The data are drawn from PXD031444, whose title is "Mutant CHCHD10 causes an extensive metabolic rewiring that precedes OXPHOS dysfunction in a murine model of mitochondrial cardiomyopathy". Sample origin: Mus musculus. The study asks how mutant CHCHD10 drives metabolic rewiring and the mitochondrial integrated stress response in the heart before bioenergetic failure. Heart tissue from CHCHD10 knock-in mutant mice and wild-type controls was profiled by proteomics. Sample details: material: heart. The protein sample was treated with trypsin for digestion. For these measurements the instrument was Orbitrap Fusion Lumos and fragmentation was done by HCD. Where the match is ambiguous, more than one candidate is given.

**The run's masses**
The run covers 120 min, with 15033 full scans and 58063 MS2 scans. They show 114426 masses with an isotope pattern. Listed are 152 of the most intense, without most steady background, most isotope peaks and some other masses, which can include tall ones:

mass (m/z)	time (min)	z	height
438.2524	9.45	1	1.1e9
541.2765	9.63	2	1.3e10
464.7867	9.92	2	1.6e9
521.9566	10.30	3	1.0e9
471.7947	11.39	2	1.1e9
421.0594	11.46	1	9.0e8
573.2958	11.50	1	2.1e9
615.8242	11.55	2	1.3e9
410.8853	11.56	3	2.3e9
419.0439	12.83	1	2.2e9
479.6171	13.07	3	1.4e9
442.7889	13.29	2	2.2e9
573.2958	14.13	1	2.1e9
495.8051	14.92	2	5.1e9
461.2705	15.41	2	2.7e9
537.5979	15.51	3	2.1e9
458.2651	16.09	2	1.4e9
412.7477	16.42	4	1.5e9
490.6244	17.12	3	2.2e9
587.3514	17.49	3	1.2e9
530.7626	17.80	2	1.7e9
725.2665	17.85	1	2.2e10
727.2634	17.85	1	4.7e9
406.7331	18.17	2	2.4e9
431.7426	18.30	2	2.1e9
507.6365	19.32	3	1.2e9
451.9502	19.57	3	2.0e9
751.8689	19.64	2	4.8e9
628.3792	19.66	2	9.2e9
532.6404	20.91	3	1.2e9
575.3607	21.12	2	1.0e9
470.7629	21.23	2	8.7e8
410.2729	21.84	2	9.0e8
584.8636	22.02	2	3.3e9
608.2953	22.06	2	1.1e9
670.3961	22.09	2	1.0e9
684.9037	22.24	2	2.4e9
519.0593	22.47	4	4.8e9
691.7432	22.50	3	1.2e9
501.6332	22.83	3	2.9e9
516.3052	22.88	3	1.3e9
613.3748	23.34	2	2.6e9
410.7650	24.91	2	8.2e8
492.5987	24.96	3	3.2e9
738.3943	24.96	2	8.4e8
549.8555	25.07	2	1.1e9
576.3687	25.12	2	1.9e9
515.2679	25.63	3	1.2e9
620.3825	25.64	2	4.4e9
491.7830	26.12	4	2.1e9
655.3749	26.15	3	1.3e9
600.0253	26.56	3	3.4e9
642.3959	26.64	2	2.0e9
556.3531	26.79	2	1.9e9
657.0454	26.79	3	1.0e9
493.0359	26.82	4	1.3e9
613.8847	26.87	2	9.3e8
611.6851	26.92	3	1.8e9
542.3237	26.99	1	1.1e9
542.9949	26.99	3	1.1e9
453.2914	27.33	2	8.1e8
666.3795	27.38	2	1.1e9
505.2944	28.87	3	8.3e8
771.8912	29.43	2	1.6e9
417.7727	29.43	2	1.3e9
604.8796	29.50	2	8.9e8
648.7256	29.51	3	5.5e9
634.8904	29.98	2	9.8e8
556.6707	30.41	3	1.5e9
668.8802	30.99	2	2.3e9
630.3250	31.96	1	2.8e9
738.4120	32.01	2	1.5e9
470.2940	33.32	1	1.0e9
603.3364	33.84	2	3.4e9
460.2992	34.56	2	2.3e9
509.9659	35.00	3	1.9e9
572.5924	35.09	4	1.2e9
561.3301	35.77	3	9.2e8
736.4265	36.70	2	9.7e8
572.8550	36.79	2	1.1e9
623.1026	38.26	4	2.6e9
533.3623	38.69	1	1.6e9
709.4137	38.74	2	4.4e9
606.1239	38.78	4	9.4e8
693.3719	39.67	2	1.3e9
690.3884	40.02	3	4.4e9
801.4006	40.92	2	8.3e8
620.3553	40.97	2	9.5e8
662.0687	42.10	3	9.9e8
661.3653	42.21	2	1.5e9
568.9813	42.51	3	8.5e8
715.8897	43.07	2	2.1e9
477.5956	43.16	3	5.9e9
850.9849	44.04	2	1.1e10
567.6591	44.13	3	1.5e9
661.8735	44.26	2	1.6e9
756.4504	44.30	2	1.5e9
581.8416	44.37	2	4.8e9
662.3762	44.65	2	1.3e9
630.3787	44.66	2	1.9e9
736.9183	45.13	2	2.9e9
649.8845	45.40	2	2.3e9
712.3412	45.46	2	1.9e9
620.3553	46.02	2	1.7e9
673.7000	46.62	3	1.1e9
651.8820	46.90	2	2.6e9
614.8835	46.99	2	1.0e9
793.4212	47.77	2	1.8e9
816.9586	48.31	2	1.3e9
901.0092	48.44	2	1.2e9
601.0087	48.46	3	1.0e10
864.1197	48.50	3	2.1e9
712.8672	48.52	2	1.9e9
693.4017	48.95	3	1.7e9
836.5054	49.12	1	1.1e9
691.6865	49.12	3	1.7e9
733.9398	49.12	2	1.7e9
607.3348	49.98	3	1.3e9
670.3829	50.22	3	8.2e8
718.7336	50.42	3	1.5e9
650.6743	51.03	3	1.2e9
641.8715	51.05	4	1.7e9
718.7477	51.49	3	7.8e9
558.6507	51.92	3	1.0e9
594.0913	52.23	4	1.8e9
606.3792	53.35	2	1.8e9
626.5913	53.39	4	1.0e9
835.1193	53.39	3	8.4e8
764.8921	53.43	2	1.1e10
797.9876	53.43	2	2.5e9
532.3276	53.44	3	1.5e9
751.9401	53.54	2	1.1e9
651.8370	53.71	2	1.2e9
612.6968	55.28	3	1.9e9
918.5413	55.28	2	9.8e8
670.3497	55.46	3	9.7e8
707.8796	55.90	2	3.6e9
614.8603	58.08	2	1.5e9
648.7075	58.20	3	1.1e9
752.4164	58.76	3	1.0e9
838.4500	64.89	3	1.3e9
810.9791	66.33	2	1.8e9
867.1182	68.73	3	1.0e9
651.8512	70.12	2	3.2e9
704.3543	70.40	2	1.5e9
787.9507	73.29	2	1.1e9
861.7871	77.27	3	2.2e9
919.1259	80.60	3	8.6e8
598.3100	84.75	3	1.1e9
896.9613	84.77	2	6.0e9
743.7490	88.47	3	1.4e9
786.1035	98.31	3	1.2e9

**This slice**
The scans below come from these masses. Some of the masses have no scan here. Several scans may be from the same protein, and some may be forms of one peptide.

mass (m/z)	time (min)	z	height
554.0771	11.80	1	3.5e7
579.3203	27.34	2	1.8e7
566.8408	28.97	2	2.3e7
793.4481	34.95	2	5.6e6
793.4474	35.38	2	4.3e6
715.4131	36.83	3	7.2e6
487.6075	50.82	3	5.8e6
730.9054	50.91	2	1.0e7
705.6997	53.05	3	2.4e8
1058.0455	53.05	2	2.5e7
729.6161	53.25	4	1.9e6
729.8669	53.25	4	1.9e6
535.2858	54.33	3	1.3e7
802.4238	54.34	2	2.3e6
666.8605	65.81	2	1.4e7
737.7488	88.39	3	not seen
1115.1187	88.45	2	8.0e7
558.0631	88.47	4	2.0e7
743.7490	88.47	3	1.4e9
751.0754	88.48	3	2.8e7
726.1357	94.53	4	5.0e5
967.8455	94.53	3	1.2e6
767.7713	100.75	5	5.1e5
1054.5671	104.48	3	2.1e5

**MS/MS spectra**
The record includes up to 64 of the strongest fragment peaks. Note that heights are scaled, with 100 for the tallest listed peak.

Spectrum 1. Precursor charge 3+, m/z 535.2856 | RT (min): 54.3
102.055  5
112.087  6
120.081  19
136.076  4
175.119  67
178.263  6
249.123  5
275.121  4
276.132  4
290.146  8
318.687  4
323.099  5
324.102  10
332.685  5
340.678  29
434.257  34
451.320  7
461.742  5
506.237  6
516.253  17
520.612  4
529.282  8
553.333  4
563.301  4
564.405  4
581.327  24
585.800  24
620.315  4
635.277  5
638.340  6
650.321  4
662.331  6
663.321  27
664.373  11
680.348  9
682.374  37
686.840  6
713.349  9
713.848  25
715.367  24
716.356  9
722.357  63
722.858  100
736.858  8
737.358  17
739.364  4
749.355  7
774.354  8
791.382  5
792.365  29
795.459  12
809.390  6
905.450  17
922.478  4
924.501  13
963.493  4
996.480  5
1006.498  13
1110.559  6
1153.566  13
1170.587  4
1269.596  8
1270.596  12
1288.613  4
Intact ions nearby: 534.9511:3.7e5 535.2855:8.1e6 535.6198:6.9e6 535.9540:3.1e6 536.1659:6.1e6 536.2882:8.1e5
Ion assignments: 175.119 -> y1 +R, 290.146 -> y2 +D, 680.348 -> y5 +FSR, 340.678 -> y5^2+, 809.390 -> y6 +E, 922.478 -> y7 +L, 461.742 -> y7^2+, 1170.587 -> y9 +FT, 585.800 -> y9^2+, 434.257 -> b1 +(+304.21)-E, 581.327 -> b2 +F, 682.374 -> b3 +T, 795.459 -> b4 +L, 924.501 -> b5 +E, 715.367 -> b9^2+, 516.253 -> y4-17, 662.331 -> y5-18, 663.321 -> y5-17, 791.382 -> y6-18, 792.365 -> y6-17, 905.450 -> y7-17, 1006.498 -> y8-17, 1153.566 -> y9-17, 553.333 -> a2, 529.282 -> precursor-18^3+, 249.123 -> int. FT, 506.237 -> int. FSRD, 102.055 -> imm. E, 112.087 -> imm. R-17, 120.081 -> imm. F
Putative peptide: (+304.21)-EFTLEFSRDR
Estimated confidence: 0.99
From: Sarcoplasmic/endoplasmic reticulum calcium ATPase 2 (Atp2a2, O55143) (or a close relative)

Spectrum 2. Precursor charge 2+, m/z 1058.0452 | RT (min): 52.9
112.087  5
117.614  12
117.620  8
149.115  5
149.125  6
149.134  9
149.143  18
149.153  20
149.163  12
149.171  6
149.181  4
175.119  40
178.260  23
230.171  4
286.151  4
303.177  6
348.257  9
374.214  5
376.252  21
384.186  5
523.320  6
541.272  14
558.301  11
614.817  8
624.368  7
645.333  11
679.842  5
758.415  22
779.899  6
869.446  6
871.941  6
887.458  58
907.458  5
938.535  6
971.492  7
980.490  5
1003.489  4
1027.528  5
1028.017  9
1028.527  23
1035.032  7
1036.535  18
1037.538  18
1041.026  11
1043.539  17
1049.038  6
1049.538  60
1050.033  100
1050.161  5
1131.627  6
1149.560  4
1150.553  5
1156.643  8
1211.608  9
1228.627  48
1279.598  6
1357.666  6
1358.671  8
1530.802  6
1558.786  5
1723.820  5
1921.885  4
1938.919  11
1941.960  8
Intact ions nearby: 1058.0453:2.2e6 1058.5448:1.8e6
Ion assignments: 175.119 -> y1 +R, 303.177 -> y2 +Q, 374.214 -> y3 +A, 558.301 -> y5 +PS, 645.333 -> y6 +S, 758.415 -> y7 +L, 887.458 -> y8 +E, 1149.560 -> y10 +FD, 376.252 -> b1 +(+304.21)-A, 523.320 -> b2 +F, 624.368 -> b3 +T, 1228.627 -> b8, 614.817 -> b8^2+, 1357.666 -> b9 +E, 286.151 -> y2-17, 541.272 -> y5-17, 869.446 -> y8-18, 1211.608 -> b8-17, 348.257 -> a1, 1049.038 -> precursor-18^2+, 1049.538 -> precursor-17^2+, 384.186 -> int. PSAQ, 112.087 -> imm. R-17, 1050.033 -> precursor-17^2+ isotope, 1358.671 -> b9 isotope
Putative peptide: (+304.21)-AFTGREFDELSPSAQR
Estimated confidence: 0.99
From: Sarcoplasmic/endoplasmic reticulum calcium ATPase 2 (Atp2a2, O55143)

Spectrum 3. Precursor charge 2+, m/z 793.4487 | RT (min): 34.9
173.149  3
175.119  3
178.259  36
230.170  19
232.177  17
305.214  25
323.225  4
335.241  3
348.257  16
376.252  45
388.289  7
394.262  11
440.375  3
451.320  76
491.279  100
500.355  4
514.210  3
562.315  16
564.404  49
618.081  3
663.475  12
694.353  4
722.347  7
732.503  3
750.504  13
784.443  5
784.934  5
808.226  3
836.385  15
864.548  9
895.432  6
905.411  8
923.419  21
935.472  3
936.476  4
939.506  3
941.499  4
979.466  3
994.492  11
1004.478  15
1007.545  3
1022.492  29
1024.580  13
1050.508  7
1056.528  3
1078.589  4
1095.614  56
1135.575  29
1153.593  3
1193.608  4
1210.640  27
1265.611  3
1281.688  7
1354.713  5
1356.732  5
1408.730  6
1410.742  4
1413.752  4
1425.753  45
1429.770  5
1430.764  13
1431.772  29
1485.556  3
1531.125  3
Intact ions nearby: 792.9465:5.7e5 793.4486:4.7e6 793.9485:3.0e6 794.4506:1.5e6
Ion assignments: 451.320 -> y1 +K(+304.21), 564.404 -> y2 +I, 663.475 -> y3 +V, 750.504 -> y4 +S, 864.548 -> y5 +N, 1024.580 -> y6 +C(+57.02), 1095.614 -> y7 +A, 1210.640 -> y8 +N(+0.98), 376.252 -> b1 +(+304.21)-A, 491.279 -> b2 +N(+0.98), 562.315 -> b3 +A, 722.347 -> b4 +C(+57.02), 836.385 -> b5 +N, 923.419 -> b6 +S, 1022.492 -> b7 +V, 1135.575 -> b8 +I, 1007.545 -> y6-17, 1078.589 -> y7-17, 1193.608 -> y8-17, 905.411 -> b6-18, 1004.478 -> b7-18, 348.257 -> a1, 694.353 -> a4, 895.432 -> a6, 994.492 -> a7, 784.443 -> precursor-18^2+, 784.934 -> precursor-17^2+, 305.214 -> tag ion
Putative peptide: (+304.21)-AN(+0.98)AC(+57.02)NSVIK(+304.21)
Estimated confidence: 0.99
From: Sarcoplasmic/endoplasmic reticulum calcium ATPase 2 (Atp2a2, O55143)

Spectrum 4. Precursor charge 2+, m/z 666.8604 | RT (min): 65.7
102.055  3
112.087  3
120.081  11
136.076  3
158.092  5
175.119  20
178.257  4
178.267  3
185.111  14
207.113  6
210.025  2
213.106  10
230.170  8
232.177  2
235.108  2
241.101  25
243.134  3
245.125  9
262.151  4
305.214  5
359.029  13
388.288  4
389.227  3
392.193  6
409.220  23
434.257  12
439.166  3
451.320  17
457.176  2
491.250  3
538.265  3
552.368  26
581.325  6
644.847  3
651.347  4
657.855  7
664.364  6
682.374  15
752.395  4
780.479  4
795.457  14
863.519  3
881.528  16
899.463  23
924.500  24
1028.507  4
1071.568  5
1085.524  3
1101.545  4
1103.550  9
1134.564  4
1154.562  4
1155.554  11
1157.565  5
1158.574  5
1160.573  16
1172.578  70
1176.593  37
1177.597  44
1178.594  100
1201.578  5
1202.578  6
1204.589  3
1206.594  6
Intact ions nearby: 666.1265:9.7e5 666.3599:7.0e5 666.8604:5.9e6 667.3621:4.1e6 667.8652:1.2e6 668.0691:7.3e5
Against scan 1, this peptide measures about 271.13 Da lighter. Shared peaks include scan 1's b1, b2, b3, b4, b5 and y1. Moved by the same mass: scan 1's y5 to 409.220 (y3 here), y6 to 538.265 (y4 here), y7 to 651.347 (y5 here), y9 to 899.463 (y7 here).
Ion assignments: 175.119 -> y1 +R, 262.151 -> y2 +S, 409.220 -> y3 +F, 538.265 -> y4 +E, 651.347 -> y5 +L, 752.395 -> y6 +T, 899.463 -> y7 +F, 434.257 -> b1 +(+304.21)-E, 581.325 -> b2 +F, 682.374 -> b3 +T, 795.457 -> b4 +L, 924.500 -> b5 +E, 1071.568 -> b6 +F, 158.092 -> y1-17, 245.125 -> y2-17, 392.193 -> y3-17, 664.364 -> b3-18, 657.855 -> precursor-18^2+, 491.250 -> int. FTLE, 102.055 -> imm. E, 112.087 -> imm. R-17, 120.081 -> imm. F, 305.214 -> tag ion
Putative peptide: (+304.21)-EFTLEFSR
Estimated confidence: 0.99
From: Sarcoplasmic/endoplasmic reticulum calcium ATPase 2 (Atp2a2, O55143) (or a close relative)

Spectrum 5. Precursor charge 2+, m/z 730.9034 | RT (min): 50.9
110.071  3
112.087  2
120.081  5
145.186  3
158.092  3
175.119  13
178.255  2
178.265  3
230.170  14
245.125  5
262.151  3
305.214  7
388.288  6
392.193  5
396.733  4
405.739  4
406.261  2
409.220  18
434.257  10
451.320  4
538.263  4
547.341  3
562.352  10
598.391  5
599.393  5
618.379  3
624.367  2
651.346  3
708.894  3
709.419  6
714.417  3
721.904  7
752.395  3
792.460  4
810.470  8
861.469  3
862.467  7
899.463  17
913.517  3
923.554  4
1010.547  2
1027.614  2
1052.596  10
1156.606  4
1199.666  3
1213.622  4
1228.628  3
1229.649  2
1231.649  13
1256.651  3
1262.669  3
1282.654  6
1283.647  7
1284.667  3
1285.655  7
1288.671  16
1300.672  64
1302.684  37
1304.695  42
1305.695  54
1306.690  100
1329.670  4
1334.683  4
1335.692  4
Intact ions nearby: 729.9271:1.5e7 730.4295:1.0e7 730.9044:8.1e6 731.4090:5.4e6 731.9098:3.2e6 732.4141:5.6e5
Compared with scan 4, this peptide measures about 128.09 Da heavier. Shared peaks include that scan's y1, y2, y3, y4, y5, y6 and y7. Moved by the same mass: that scan's b1 to 562.352 (b2 here), b2 to 709.419 (b3 here), b3 to 810.470 (b4 here), b4 to 923.554 (b5 here), b5 to 1052.596 (b6 here).
Ion assignments: 175.119 -> y1 +R, 262.151 -> y2 +S, 409.220 -> y3 +F, 538.263 -> y4 +E, 651.346 -> y5 +L, 752.395 -> y6 +T, 899.463 -> y7 +F, 562.352 -> b2 +(+304.21)-KE, 709.419 -> b3 +F, 810.470 -> b4 +T, 405.739 -> b4^2+, 923.554 -> b5 +L, 1052.596 -> b6 +E, 1199.666 -> b7 +F, 158.092 -> y1-17, 245.125 -> y2-17, 392.193 -> y3-17, 792.460 -> b4-18, 396.733 -> b4-18^2+, 721.904 -> precursor-18^2+, 112.087 -> imm. R-17, 120.081 -> imm. F, 305.214 -> tag ion
Putative peptide: (+304.21)-KEFTLEFSR
Estimated confidence: 0.60
Other possibilities: K(+304.21)EFTLEFSR, probability 0.30
From: Sarcoplasmic/endoplasmic reticulum calcium ATPase 2 (Atp2a2, O55143) (or a close relative)

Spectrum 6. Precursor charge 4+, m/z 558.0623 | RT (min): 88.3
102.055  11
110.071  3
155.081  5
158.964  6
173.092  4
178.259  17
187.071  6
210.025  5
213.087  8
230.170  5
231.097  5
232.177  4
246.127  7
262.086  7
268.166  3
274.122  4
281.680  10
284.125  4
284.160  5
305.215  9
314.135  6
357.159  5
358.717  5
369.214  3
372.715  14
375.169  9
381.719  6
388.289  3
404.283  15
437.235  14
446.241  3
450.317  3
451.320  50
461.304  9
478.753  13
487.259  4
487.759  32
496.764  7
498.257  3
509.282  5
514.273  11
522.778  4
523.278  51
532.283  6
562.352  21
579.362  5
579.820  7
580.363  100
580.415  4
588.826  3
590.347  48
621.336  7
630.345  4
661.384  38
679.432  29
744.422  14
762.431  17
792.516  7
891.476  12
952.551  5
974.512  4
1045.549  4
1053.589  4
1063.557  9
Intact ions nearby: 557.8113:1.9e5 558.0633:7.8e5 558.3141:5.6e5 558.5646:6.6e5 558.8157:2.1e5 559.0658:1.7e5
Ion assignments: 451.320 -> y1 +K(+304.21), 580.363 -> y2 +E, 679.432 -> y3 +V, 792.516 -> y4 +L, 952.551 -> y5 +C(+57.02), 1053.589 -> y6 +T, 404.283 -> b1 +(+304.21)-V, 461.304 -> b2 +G, 590.347 -> b3 +E, 661.384 -> b4 +A, 762.431 -> b5 +T, 891.476 -> b6 +E, 1063.557 -> b8 +TA, 281.680 -> y2-18^2+, 744.422 -> b5-18, 974.512 -> b7-18, 1045.549 -> b8-18, 562.352 -> a3, 155.081 -> int. AT-18, 173.092 -> int. AT, 187.071 -> int. GE, 213.087 -> int. TE-18, 231.097 -> int. TE, 246.127 -> int. C(+57.02)L-28, 262.086 -> int. TC(+57.02), 274.122 -> int. C(+57.02)L, 357.159 -> int. LTC(+57.02)-18, 375.169 -> int. LTC(+57.02), 102.055 -> imm. E, 305.215 -> tag ion
Putative peptide: (+304.21)-VGEATETALTC(+57.02)LVEK(+304.21)
Estimated confidence: 0.99
From: Sarcoplasmic/endoplasmic reticulum calcium ATPase 2 (Atp2a2, O55143) (or a close relative)

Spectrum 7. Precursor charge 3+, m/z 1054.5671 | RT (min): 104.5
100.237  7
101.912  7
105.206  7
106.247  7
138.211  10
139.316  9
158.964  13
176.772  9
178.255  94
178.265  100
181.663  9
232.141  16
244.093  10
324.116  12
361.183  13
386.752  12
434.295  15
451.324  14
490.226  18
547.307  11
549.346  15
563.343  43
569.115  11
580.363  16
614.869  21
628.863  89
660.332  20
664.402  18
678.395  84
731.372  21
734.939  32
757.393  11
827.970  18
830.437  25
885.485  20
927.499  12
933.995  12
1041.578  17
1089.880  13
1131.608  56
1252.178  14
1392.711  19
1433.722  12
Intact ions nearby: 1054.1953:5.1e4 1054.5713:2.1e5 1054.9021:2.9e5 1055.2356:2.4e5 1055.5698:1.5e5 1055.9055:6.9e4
Ion assignments: 232.141 -> y2 +GR, 361.183 -> y3 +E, 490.226 -> y4 +E, 660.332 -> y6 +AV, 731.372 -> y7 +A, 830.437 -> y8 +V, 1131.608 -> y11 +STI, 1392.711 -> y13 +NF, 563.343 -> b5^2+, 628.863 -> b6^2+ +M, 678.395 -> b7^2+ +V, 734.939 -> b8^2+ +L, 827.970 -> b10^2+ +AD, 885.485 -> b11^2+ +D, 933.995 -> b12-17^2+
Putative peptide: (+304.21)-K(+304.21)TASEMVLADDNFSTIVAAVEEGR
Estimated confidence: 0.90
From: Sarcoplasmic/endoplasmic reticulum calcium ATPase 2 (Atp2a2, O55143) (or a close relative)

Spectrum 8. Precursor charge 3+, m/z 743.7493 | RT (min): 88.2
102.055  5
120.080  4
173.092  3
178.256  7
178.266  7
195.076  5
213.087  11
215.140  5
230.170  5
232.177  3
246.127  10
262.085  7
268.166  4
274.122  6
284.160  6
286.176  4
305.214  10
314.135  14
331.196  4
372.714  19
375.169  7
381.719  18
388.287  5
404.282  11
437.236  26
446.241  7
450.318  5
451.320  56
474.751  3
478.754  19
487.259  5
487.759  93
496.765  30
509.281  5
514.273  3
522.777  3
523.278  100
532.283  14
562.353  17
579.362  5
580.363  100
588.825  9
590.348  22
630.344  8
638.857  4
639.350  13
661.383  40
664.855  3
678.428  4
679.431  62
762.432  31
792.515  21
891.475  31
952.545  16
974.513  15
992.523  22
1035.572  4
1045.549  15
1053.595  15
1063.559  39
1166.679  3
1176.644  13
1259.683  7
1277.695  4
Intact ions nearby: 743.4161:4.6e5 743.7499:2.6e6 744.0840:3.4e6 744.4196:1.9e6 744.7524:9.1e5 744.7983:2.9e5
The same neutral mass as scan 6, in a different charge state and at about the same time. Shared peaks include that scan's b6, b8, y1, y2, y3, y4, y5 and y6.
Ion assignments: 451.320 -> y1 +K(+304.21), 580.363 -> y2 +E, 679.431 -> y3 +V, 792.515 -> y4 +L, 952.545 -> y5 +C(+57.02), 1053.595 -> y6 +T, 1166.679 -> y7 +L, 404.282 -> b1 +(+304.21)-V, 590.348 -> b3 +GE, 661.383 -> b4 +A, 762.432 -> b5 +T, 891.475 -> b6 +E, 992.523 -> b7 +T, 1063.559 -> b8 +A, 1176.644 -> b9 +L, 1277.695 -> b10 +T, 974.513 -> b7-18, 1045.549 -> b8-18, 1259.683 -> b10-18, 562.353 -> a3, 1035.572 -> a8, 173.092 -> int. AT, 215.140 -> int. LT, 246.127 -> int. C(+57.02)L-28, 262.085 -> int. TC(+57.02), 268.166 -> int. TAL-18, 274.122 -> int. C(+57.02)L, 286.176 -> int. TAL, 375.169 -> int. LTC(+57.02), 102.055 -> imm. E, 305.214 -> tag ion
Putative peptide: (+304.21)-VGEATETALTC(+57.02)LVEK(+304.21)
Estimated confidence: 0.99
From: Sarcoplasmic/endoplasmic reticulum calcium ATPase 2 (Atp2a2, O55143) (or a close relative)

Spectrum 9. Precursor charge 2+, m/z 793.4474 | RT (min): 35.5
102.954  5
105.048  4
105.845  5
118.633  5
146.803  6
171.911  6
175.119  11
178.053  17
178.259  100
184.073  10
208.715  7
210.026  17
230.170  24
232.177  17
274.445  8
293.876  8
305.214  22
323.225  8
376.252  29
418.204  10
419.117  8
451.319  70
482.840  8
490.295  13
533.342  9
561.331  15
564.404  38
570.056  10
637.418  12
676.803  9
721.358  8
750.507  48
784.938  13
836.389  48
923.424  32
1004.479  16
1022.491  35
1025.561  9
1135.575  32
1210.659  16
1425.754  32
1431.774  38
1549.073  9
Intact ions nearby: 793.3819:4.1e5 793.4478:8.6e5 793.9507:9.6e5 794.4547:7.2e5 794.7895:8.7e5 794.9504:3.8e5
Same precursor as scan 3. A modification may sit on another residue here, which would move the fragments between the two sites. The peaks in common include scan 3's b1, b5, b6, b7, b8, y1, y2 and y4.
Ion assignments: 451.319 -> y1 +K(+304.21), 564.404 -> y2 +I, 750.507 -> y4 +SV, 1025.561 -> y6 +C(+57.02)N(+0.98), 376.252 -> b1 +(+304.21)-A, 490.295 -> b2 +N, 561.331 -> b3 +A, 721.358 -> b4 +C(+57.02), 836.389 -> b5 +N(+0.98), 923.424 -> b6 +S, 1022.491 -> b7 +V, 1135.575 -> b8 +I, 1004.479 -> b7-18, 533.342 -> a3, 784.938 -> precursor-17^2+, 305.214 -> tag ion
Putative peptide: (+304.21)-ANAC(+57.02)N(+0.98)SVIK(+304.21)
Estimated confidence: 0.99
From: Sarcoplasmic/endoplasmic reticulum calcium ATPase 2 (Atp2a2, O55143)

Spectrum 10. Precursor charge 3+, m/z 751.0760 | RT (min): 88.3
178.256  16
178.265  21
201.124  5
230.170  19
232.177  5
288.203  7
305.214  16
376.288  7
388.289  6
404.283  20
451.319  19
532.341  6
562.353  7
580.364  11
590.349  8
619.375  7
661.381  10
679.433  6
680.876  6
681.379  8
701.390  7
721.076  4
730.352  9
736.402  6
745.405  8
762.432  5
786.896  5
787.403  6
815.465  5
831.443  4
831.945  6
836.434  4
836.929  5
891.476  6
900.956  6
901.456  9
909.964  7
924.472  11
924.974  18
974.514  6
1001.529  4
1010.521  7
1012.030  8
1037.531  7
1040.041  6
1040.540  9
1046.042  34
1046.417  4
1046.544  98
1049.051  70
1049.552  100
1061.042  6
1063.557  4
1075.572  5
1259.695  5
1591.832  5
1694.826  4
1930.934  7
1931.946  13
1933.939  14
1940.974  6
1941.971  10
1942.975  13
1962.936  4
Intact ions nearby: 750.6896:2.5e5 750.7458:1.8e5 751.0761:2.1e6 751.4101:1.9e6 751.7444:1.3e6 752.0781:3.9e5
Ion assignments: none made
Putative peptide: not identified

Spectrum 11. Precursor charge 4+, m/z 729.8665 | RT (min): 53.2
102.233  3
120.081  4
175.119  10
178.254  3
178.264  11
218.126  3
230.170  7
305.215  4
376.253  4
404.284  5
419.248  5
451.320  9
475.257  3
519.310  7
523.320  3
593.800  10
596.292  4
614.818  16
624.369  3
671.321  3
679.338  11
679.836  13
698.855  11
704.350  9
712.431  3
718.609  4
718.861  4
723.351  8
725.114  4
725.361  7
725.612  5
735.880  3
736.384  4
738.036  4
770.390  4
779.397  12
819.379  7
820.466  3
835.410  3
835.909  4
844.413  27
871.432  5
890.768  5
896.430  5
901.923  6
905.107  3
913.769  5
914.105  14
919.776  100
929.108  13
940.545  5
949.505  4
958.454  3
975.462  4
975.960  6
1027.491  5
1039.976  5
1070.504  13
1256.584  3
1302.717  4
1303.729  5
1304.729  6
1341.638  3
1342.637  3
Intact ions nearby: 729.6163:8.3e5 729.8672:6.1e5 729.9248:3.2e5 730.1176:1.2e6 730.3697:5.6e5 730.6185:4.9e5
Ion assignments: 175.119 -> y1 +R, 704.350 -> y6, 819.379 -> y7 +D, 679.836 -> y12^2+, 723.351 -> y13^2+ +S, 844.413 -> y15^2+ +EL, 901.923 -> y16^2+ +D, 1039.976 -> y18^2+ +EF, 376.253 -> b1 +(+304.21)-A, 523.320 -> b2 +F, 624.369 -> b3 +T, 419.248 -> b5^2+ +GR, 614.818 -> b8^2+ +EFD, 679.338 -> b9^2+ +E, 735.880 -> b10^2+ +L, 779.397 -> b11^2+ +S, 871.432 -> b13^2+ +PS, 738.036 -> b17^3+, 890.768 -> b21^3+, 958.454 -> y8-17, 1341.638 -> y12-17, 671.321 -> y12-17^2+, 835.410 -> y15-18^2+, 820.466 -> b5-17, 949.505 -> b6-17, 475.257 -> b6-17^2+, 770.390 -> b11-18^2+, 725.114 -> precursor-18^4+, 725.361 -> precursor-17^4+, 120.081 -> imm. F, 305.215 -> tag ion, 725.612 -> precursor-17^4+ isotope, 736.384 -> b10^2+ isotope, 835.909 -> y15-18^2+ isotope, 1342.637 -> y12-17 isotope
Putative peptide: (+304.21)-AFTGREFDELSPSAQRDAC(+57.02)LNAR at M+1
Estimated confidence: 0.99
From: Sarcoplasmic/endoplasmic reticulum calcium ATPase 2 (Atp2a2, O55143)

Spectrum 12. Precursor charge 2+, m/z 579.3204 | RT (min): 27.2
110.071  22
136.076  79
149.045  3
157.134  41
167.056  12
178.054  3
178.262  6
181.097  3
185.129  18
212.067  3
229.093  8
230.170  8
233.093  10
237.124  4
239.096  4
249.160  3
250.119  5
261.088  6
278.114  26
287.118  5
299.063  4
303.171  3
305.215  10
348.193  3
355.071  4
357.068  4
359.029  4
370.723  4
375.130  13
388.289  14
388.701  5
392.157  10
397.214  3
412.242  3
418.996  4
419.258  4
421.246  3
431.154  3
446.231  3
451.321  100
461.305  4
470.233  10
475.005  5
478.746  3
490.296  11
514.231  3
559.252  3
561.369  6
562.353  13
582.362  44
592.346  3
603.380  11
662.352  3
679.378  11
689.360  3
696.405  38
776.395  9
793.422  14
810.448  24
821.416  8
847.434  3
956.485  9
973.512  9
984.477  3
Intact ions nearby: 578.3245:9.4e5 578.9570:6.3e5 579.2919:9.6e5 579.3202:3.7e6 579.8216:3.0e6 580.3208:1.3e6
Ion assignments: 451.321 -> y1 +K(+304.21), 582.362 -> y2 +M, 696.405 -> y3 +N, 810.448 -> y4 +N, 973.512 -> y5 +Y, 185.129 -> b2 +AI, 348.193 -> b3 +Y, 679.378 -> y3-17, 793.422 -> y4-17, 397.214 -> y4-17^2+, 956.485 -> y5-17, 478.746 -> y5-17^2+, 559.252 -> b5-17, 157.134 -> a2, 229.093 -> int. NN, 250.119 -> int. YN-28, 278.114 -> int. YN, 392.157 -> int. YNN, 136.076 -> imm. Y, 305.215 -> tag ion
Putative peptide: AIYNNMK(+304.21)
Estimated confidence: 0.98
From: Sarcoplasmic/endoplasmic reticulum calcium ATPase 2 (Atp2a2, O55143) (or a close relative)

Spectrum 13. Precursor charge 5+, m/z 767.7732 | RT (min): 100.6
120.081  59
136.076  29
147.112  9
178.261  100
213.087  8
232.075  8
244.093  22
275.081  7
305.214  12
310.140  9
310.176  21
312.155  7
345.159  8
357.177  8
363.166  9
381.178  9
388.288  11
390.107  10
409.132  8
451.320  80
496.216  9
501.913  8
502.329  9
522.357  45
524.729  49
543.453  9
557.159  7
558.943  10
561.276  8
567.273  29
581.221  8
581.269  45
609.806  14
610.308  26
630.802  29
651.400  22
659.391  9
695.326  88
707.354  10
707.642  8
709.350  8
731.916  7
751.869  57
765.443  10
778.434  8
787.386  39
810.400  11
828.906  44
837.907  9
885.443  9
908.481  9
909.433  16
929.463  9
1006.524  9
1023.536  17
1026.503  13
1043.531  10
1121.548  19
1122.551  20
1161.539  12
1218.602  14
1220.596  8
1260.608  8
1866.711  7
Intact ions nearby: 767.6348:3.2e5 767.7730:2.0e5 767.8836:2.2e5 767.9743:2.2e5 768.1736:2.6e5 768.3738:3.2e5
Ion assignments: 451.320 -> y1 +K(+304.21), 522.357 -> y2 +A, 651.400 -> y3 +E, 765.443 -> y4 +N, 1043.531 -> y6 +DY, 357.177 -> b3^2+ +(+304.21)-C(+57.02)HQ(-17.03), 496.216 -> b5^2+ +YD, 524.729 -> b6^2+ +G, 1161.539 -> b7 +L, 581.269 -> b7^2+, 1260.608 -> b8 +V, 630.802 -> b8^2+, 695.326 -> b9^2+ +E, 751.869 -> b10^2+ +L, 787.386 -> b11^2+ +A, 837.907 -> b12^2+ +T, 1026.503 -> y6-17, 828.906 -> b12-18^2+, 885.443 -> b13-18^2+, 232.075 -> int. C(+57.02)A, 244.093 -> int. NE, 275.081 -> int. C(+57.02)N, 345.159 -> int. IC(+57.02)A, 390.107 -> int. C(+57.02)ND, 136.076 -> imm. Y, 305.214 -> tag ion
Putative peptide: (+304.21)-C(+57.02)HQ(-17.03)YDGLVELATIC(+57.02)ALC(+57.02)NDSALDYNEAK(+304.21)
Estimated confidence: 0.70
From: Sarcoplasmic/endoplasmic reticulum calcium ATPase 2 (Atp2a2, O55143), if the peptide is right

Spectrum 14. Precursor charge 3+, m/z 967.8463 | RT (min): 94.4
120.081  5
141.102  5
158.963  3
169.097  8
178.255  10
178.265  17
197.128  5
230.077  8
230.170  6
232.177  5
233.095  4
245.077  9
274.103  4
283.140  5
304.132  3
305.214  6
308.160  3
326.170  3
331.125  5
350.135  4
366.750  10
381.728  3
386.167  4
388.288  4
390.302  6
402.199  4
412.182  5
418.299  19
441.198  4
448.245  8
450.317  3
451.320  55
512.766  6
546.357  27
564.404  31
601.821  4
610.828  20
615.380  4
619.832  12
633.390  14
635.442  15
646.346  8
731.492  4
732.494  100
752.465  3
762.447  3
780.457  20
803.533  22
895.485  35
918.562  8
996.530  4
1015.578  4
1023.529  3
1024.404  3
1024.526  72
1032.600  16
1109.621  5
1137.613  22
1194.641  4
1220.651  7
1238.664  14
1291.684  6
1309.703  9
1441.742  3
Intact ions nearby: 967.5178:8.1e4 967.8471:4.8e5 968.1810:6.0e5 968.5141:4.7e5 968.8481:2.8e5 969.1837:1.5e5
Ion assignments: 451.320 -> y1 +K(+304.21), 564.404 -> y2 +L, 635.442 -> y3 +A, 732.494 -> y4 +P, 366.750 -> y4^2+, 803.533 -> y5 +A, 918.562 -> y6 +D, 1032.600 -> y7 +N, 418.299 -> b1 +(+304.21)-L, 546.357 -> b2 +Q, 633.390 -> b3 +S, 780.457 -> b4 +F, 895.485 -> b5 +D, 1024.526 -> b6 +E, 1137.613 -> b7 +I, 1238.664 -> b8 +T, 1309.703 -> b9 +A, 1015.578 -> y7-17, 615.380 -> b3-18, 762.447 -> b4-18, 1220.651 -> b8-18, 1291.684 -> b9-18, 390.302 -> a1, 752.465 -> a4, 996.530 -> a6, 1109.621 -> a7, 141.102 -> int. AP-28, 169.097 -> int. AP, 230.077 -> int. ND, 233.095 -> int. MT, 245.077 -> int. DE, 274.103 -> int. TGD, 304.132 -> int. TAM, 331.125 -> int. TGDG, 350.135 -> int. SFD, 386.167 -> int. DGVN, 120.081 -> imm. F, 305.214 -> tag ion
Putative peptide: (+304.21)-LQSFDEITAMTGDGVNDAPALK(+304.21)
Estimated confidence: 0.99
From: Sarcoplasmic/endoplasmic reticulum calcium ATPase 2 (Atp2a2, O55143)

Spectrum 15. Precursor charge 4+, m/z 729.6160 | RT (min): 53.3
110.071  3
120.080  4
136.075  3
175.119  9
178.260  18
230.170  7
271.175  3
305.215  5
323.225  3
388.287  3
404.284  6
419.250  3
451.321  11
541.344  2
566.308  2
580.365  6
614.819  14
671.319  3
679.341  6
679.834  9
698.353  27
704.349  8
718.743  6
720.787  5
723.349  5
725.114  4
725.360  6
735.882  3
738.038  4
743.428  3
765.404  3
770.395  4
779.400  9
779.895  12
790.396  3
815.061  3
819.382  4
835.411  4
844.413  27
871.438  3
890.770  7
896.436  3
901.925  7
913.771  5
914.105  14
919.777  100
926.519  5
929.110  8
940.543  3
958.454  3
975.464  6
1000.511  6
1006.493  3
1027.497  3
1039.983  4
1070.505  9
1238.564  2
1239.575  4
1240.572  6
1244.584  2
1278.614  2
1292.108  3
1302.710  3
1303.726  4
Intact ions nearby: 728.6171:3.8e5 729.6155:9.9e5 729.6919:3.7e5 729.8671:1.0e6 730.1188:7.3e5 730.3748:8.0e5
Ion assignments: 175.119 -> y1 +R, 704.349 -> y6, 819.382 -> y7 +D, 679.834 -> y12^2+, 723.349 -> y13^2+ +S, 779.895 -> y14^2+ +L, 844.413 -> y15^2+ +E, 901.925 -> y16^2+ +D, 1039.983 -> y18^2+ +EF, 419.250 -> b5^2+, 614.819 -> b8^2+ +EFD, 679.341 -> b9^2+ +E, 735.882 -> b10^2+ +L, 779.400 -> b11^2+ +S, 871.438 -> b13^2+ +PS, 738.038 -> b17^3+, 815.061 -> b19^3+ +AC(+57.02), 890.770 -> b21^3+ +LN, 958.454 -> y8-17, 1244.584 -> y11-17, 671.319 -> y12-17^2+, 835.411 -> y15-18^2+, 770.395 -> b11-18^2+, 725.114 -> precursor-18^4+, 725.360 -> precursor-17^4+, 120.080 -> imm. F, 305.215 -> tag ion
Putative peptide: (+304.21)-AFTGREFDELSPSAQRDAC(+57.02)LNAR
Estimated confidence: 0.99
From: Sarcoplasmic/endoplasmic reticulum calcium ATPase 2 (Atp2a2, O55143)

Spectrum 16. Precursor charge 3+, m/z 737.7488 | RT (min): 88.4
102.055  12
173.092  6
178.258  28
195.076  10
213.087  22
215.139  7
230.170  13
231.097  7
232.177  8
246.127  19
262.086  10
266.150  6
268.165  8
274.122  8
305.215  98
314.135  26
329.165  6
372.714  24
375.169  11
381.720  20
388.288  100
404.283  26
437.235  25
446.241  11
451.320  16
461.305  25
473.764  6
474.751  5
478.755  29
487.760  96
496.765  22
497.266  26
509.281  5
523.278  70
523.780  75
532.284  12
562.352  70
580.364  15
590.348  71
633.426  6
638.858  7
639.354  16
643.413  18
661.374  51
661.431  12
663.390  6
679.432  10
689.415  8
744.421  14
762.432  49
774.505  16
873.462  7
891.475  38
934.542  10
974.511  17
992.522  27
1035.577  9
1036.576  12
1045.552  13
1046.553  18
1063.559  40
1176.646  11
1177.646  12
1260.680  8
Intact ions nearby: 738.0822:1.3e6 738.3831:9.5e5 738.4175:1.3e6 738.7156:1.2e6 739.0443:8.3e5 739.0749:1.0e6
Ion assignments: none made
Putative peptide: unknown

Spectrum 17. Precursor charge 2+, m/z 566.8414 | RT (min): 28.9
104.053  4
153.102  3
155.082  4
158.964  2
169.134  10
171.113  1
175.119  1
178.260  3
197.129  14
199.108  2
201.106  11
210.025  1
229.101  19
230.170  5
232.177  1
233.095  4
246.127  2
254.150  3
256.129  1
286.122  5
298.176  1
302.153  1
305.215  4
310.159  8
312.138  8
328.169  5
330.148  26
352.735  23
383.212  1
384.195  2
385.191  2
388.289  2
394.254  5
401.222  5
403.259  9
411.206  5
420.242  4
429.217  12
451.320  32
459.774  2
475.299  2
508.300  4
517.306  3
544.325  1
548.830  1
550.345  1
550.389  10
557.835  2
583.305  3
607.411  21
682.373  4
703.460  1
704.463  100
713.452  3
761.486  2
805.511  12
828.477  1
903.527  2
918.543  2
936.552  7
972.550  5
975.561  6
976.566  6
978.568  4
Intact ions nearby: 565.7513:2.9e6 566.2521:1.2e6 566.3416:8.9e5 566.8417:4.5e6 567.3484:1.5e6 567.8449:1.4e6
Ion assignments: 451.320 -> y1 +K(+304.21), 550.389 -> y2 +V, 607.411 -> y3 +G, 704.463 -> y4 +P, 352.735 -> y4^2+, 805.511 -> y5 +T, 403.259 -> y5^2+, 936.552 -> y6 +M, 517.306 -> y7^2+ +P, 197.129 -> b2 +VP, 328.169 -> b3 +M, 429.217 -> b4 +T, 394.254 -> y5-18^2+, 918.543 -> y6-18, 459.774 -> y6-18^2+, 508.300 -> y7-18^2+, 310.159 -> b3-18, 411.206 -> b4-18, 169.134 -> a2, 401.222 -> a4, 557.835 -> precursor-18^2+, 155.082 -> int. PG, 171.113 -> int. TP-28, 199.108 -> int. TP, 201.106 -> int. PM-28, 229.101 -> int. PM, 233.095 -> int. MT, 254.150 -> int. PGV, 256.129 -> int. TPG, 312.138 -> int. PMT-18, 330.148 -> int. PMT, 104.053 -> imm. M, 305.215 -> tag ion
Putative peptide: VPMTPGVK(+304.21)
Estimated confidence: 0.99
From: Sarcoplasmic/endoplasmic reticulum calcium ATPase 2 (Atp2a2, O55143)

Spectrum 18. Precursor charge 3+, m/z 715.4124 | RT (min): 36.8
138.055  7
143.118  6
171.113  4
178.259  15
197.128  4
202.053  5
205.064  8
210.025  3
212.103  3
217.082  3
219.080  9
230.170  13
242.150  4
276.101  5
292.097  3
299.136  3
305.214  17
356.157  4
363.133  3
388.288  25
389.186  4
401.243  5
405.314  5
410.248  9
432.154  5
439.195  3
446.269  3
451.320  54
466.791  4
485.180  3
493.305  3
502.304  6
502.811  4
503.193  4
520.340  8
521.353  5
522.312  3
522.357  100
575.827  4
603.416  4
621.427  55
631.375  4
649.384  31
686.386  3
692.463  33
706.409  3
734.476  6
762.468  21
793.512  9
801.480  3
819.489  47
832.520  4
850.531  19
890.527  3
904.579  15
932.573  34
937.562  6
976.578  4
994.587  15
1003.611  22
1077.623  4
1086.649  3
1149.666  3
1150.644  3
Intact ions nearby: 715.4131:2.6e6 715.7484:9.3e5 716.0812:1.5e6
Ion assignments: 451.320 -> y1 +K(+304.21), 522.357 -> y2 +A, 621.427 -> y3 +V, 692.463 -> y4 +A, 793.512 -> y5 +T, 850.531 -> y6 +G, 937.562 -> y7 +S, 994.587 -> y8 +G, 520.340 -> b2 +K(+304.21)S, 649.384 -> b3 +E, 762.468 -> b4 +I, 819.489 -> b5 +G, 410.248 -> b5^2+, 932.573 -> b6 +I, 466.791 -> b6^2+, 1003.611 -> b7 +A, 502.304 -> b7^2+, 1150.644 -> b8 +M(+15.99), 575.827 -> b8^2+, 603.416 -> y3-18, 832.520 -> y6-18, 976.578 -> y8-18, 1077.623 -> y9-64, 631.375 -> b3-18, 801.480 -> b5-18, 401.243 -> b5-18^2+, 493.305 -> b7-18^2+, 1086.649 -> b8-64, 405.314 -> a1, 734.476 -> a4, 904.579 -> a6, 143.118 -> int. IG-28, 171.113 -> int. IG, 205.064 -> int. M(+15.99)G, 217.082 -> int. SE, 219.080 -> int. AM(+15.99), 242.150 -> int. GIA, 276.101 -> int. AM(+15.99)G, 292.097 -> int. M(+15.99)GS, 363.133 -> int. AM(+15.99)GS, 389.186 -> int. GIAM(+15.99), 305.214 -> tag ion
Putative peptide: K(+304.21)SEIGIAM(+15.99)GSGTAVAK(+304.21)
Estimated confidence: 0.98
From: Sarcoplasmic/endoplasmic reticulum calcium ATPase 2 (Atp2a2, O55143)

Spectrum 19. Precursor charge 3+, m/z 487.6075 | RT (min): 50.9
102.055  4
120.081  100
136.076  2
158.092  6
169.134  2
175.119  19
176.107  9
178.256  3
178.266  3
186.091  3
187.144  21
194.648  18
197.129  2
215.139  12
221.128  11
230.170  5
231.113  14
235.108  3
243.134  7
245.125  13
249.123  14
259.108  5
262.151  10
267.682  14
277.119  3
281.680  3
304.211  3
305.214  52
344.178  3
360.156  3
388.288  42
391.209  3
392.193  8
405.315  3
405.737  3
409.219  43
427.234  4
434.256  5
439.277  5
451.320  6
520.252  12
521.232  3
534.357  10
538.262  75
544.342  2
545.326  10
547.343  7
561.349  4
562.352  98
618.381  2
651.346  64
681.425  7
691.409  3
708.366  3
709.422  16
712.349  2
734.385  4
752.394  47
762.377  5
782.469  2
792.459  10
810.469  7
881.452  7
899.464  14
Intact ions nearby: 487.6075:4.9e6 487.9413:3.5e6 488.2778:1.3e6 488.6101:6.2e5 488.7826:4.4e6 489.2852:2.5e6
Compared with scan 4, this peptide measures about 128.09 Da heavier. Shared peaks include scan 4's y1, y2, y3, y4, y5, y6 and y7. Moved by the same mass: that scan's b1 to 562.352 (b2 here), b2 to 709.422 (b3 here), b3 to 810.469 (b4 here).
Ion assignments: 175.119 -> y1 +R, 262.151 -> y2 +S, 409.219 -> y3 +F, 538.262 -> y4 +E, 651.346 -> y5 +L, 752.394 -> y6 +T, 899.464 -> y7 +F, 562.352 -> b2 +K(+304.21)E, 281.680 -> b2^2+, 709.422 -> b3 +F, 810.469 -> b4 +T, 405.737 -> b4^2+, 158.092 -> y1-17, 245.125 -> y2-17, 391.209 -> y3-18, 392.193 -> y3-17, 520.252 -> y4-18, 521.232 -> y4-17, 734.385 -> y6-18, 881.452 -> y7-18, 544.342 -> b2-18, 545.326 -> b2-17, 691.409 -> b3-18, 792.459 -> b4-18, 405.315 -> a1, 534.357 -> a2, 681.425 -> a3, 782.469 -> a4, 187.144 -> int. TL-28, 197.129 -> int. TL-18, 215.139 -> int. TL, 221.128 -> int. FT-28, 231.113 -> int. FT-18, 235.108 -> int. FS, 243.134 -> int. LE, 249.123 -> int. FT, 259.108 -> int. EF-18, 277.119 -> int. EF, 102.055 -> imm. E, 120.081 -> imm. F, 305.214 -> tag ion
Putative peptide: K(+304.21)EFTLEFSR
Estimated confidence: 0.85
Other possibilities: (+304.21)-KEFTLEFSR, probability 0.15
From: Sarcoplasmic/endoplasmic reticulum calcium ATPase 2 (Atp2a2, O55143) (or a close relative)

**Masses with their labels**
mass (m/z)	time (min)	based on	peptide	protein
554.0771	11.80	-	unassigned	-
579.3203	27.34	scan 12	AIYNNMK(+304.21)	Atp2a2 (or a close relative)
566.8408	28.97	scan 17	VPMTPGVK(+304.21)	Atp2a2
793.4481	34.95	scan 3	(+304.21)-AN(+0.98)AC(+57.02)NSVIK(+304.21)	Atp2a2
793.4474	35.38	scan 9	(+304.21)-ANAC(+57.02)N(+0.98)SVIK(+304.21)	Atp2a2
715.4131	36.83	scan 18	K(+304.21)SEIGIAM(+15.99)GSGTAVAK(+304.21)	Atp2a2
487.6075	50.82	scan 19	K(+304.21)EFTLEFSR (site uncertain)	Atp2a2 (or a close relative)
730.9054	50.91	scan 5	(+304.21)-KEFTLEFSR (site uncertain)	Atp2a2 (or a close relative)
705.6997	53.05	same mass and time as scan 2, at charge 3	(+304.21)-AFTGREFDELSPSAQR	Atp2a2
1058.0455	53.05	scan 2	(+304.21)-AFTGREFDELSPSAQR	Atp2a2
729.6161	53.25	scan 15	(+304.21)-AFTGREFDELSPSAQRDAC(+57.02)LNAR	Atp2a2
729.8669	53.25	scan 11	(+304.21)-AFTGREFDELSPSAQRDAC(+57.02)LNAR at M+1	Atp2a2
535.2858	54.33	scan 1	(+304.21)-EFTLEFSRDR	Atp2a2 (or a close relative)
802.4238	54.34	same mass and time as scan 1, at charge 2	(+304.21)-EFTLEFSRDR	Atp2a2 (or a close relative)
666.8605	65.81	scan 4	(+304.21)-EFTLEFSR	Atp2a2 (or a close relative)
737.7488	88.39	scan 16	unassigned	-
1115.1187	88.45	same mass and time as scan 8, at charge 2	(+304.21)-VGEATETALTC(+57.02)LVEK(+304.21)	Atp2a2 (or a close relative)
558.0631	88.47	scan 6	(+304.21)-VGEATETALTC(+57.02)LVEK(+304.21)	Atp2a2 (or a close relative)
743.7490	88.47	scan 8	(+304.21)-VGEATETALTC(+57.02)LVEK(+304.21)	Atp2a2 (or a close relative)
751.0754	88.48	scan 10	unassigned	-
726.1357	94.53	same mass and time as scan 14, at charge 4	(+304.21)-LQSFDEITAMTGDGVNDAPALK(+304.21)	Atp2a2
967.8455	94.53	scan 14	(+304.21)-LQSFDEITAMTGDGVNDAPALK(+304.21)	Atp2a2
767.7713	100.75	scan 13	(+304.21)-C(+57.02)HQ(-17.03)YDGLVELATIC(+57.02)ALC(+57.02)NDSALDYNEAK(+304.21) (uncertain)	Atp2a2, if the peptide is right
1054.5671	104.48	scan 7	(+304.21)-K(+304.21)TASEMVLADDNFSTIVAAVEEGR	Atp2a2 (or a close relative)

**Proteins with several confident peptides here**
- Scans 1, 2, 3, 4, 5, 6, 7, 8, 9, 11, 12, 14, 15, 17, 18 and 19: 12 peptides of Sarcoplasmic/endoplasmic reticulum calcium ATPase 2 (Atp2a2, O55143). These scans cover residues 437-451, 468-476, 481-491, 534-541, 651-673 and 690-757 of its 1044 residues. 6 of the peptides could also come from a close relative. Scan 13 may belong here too.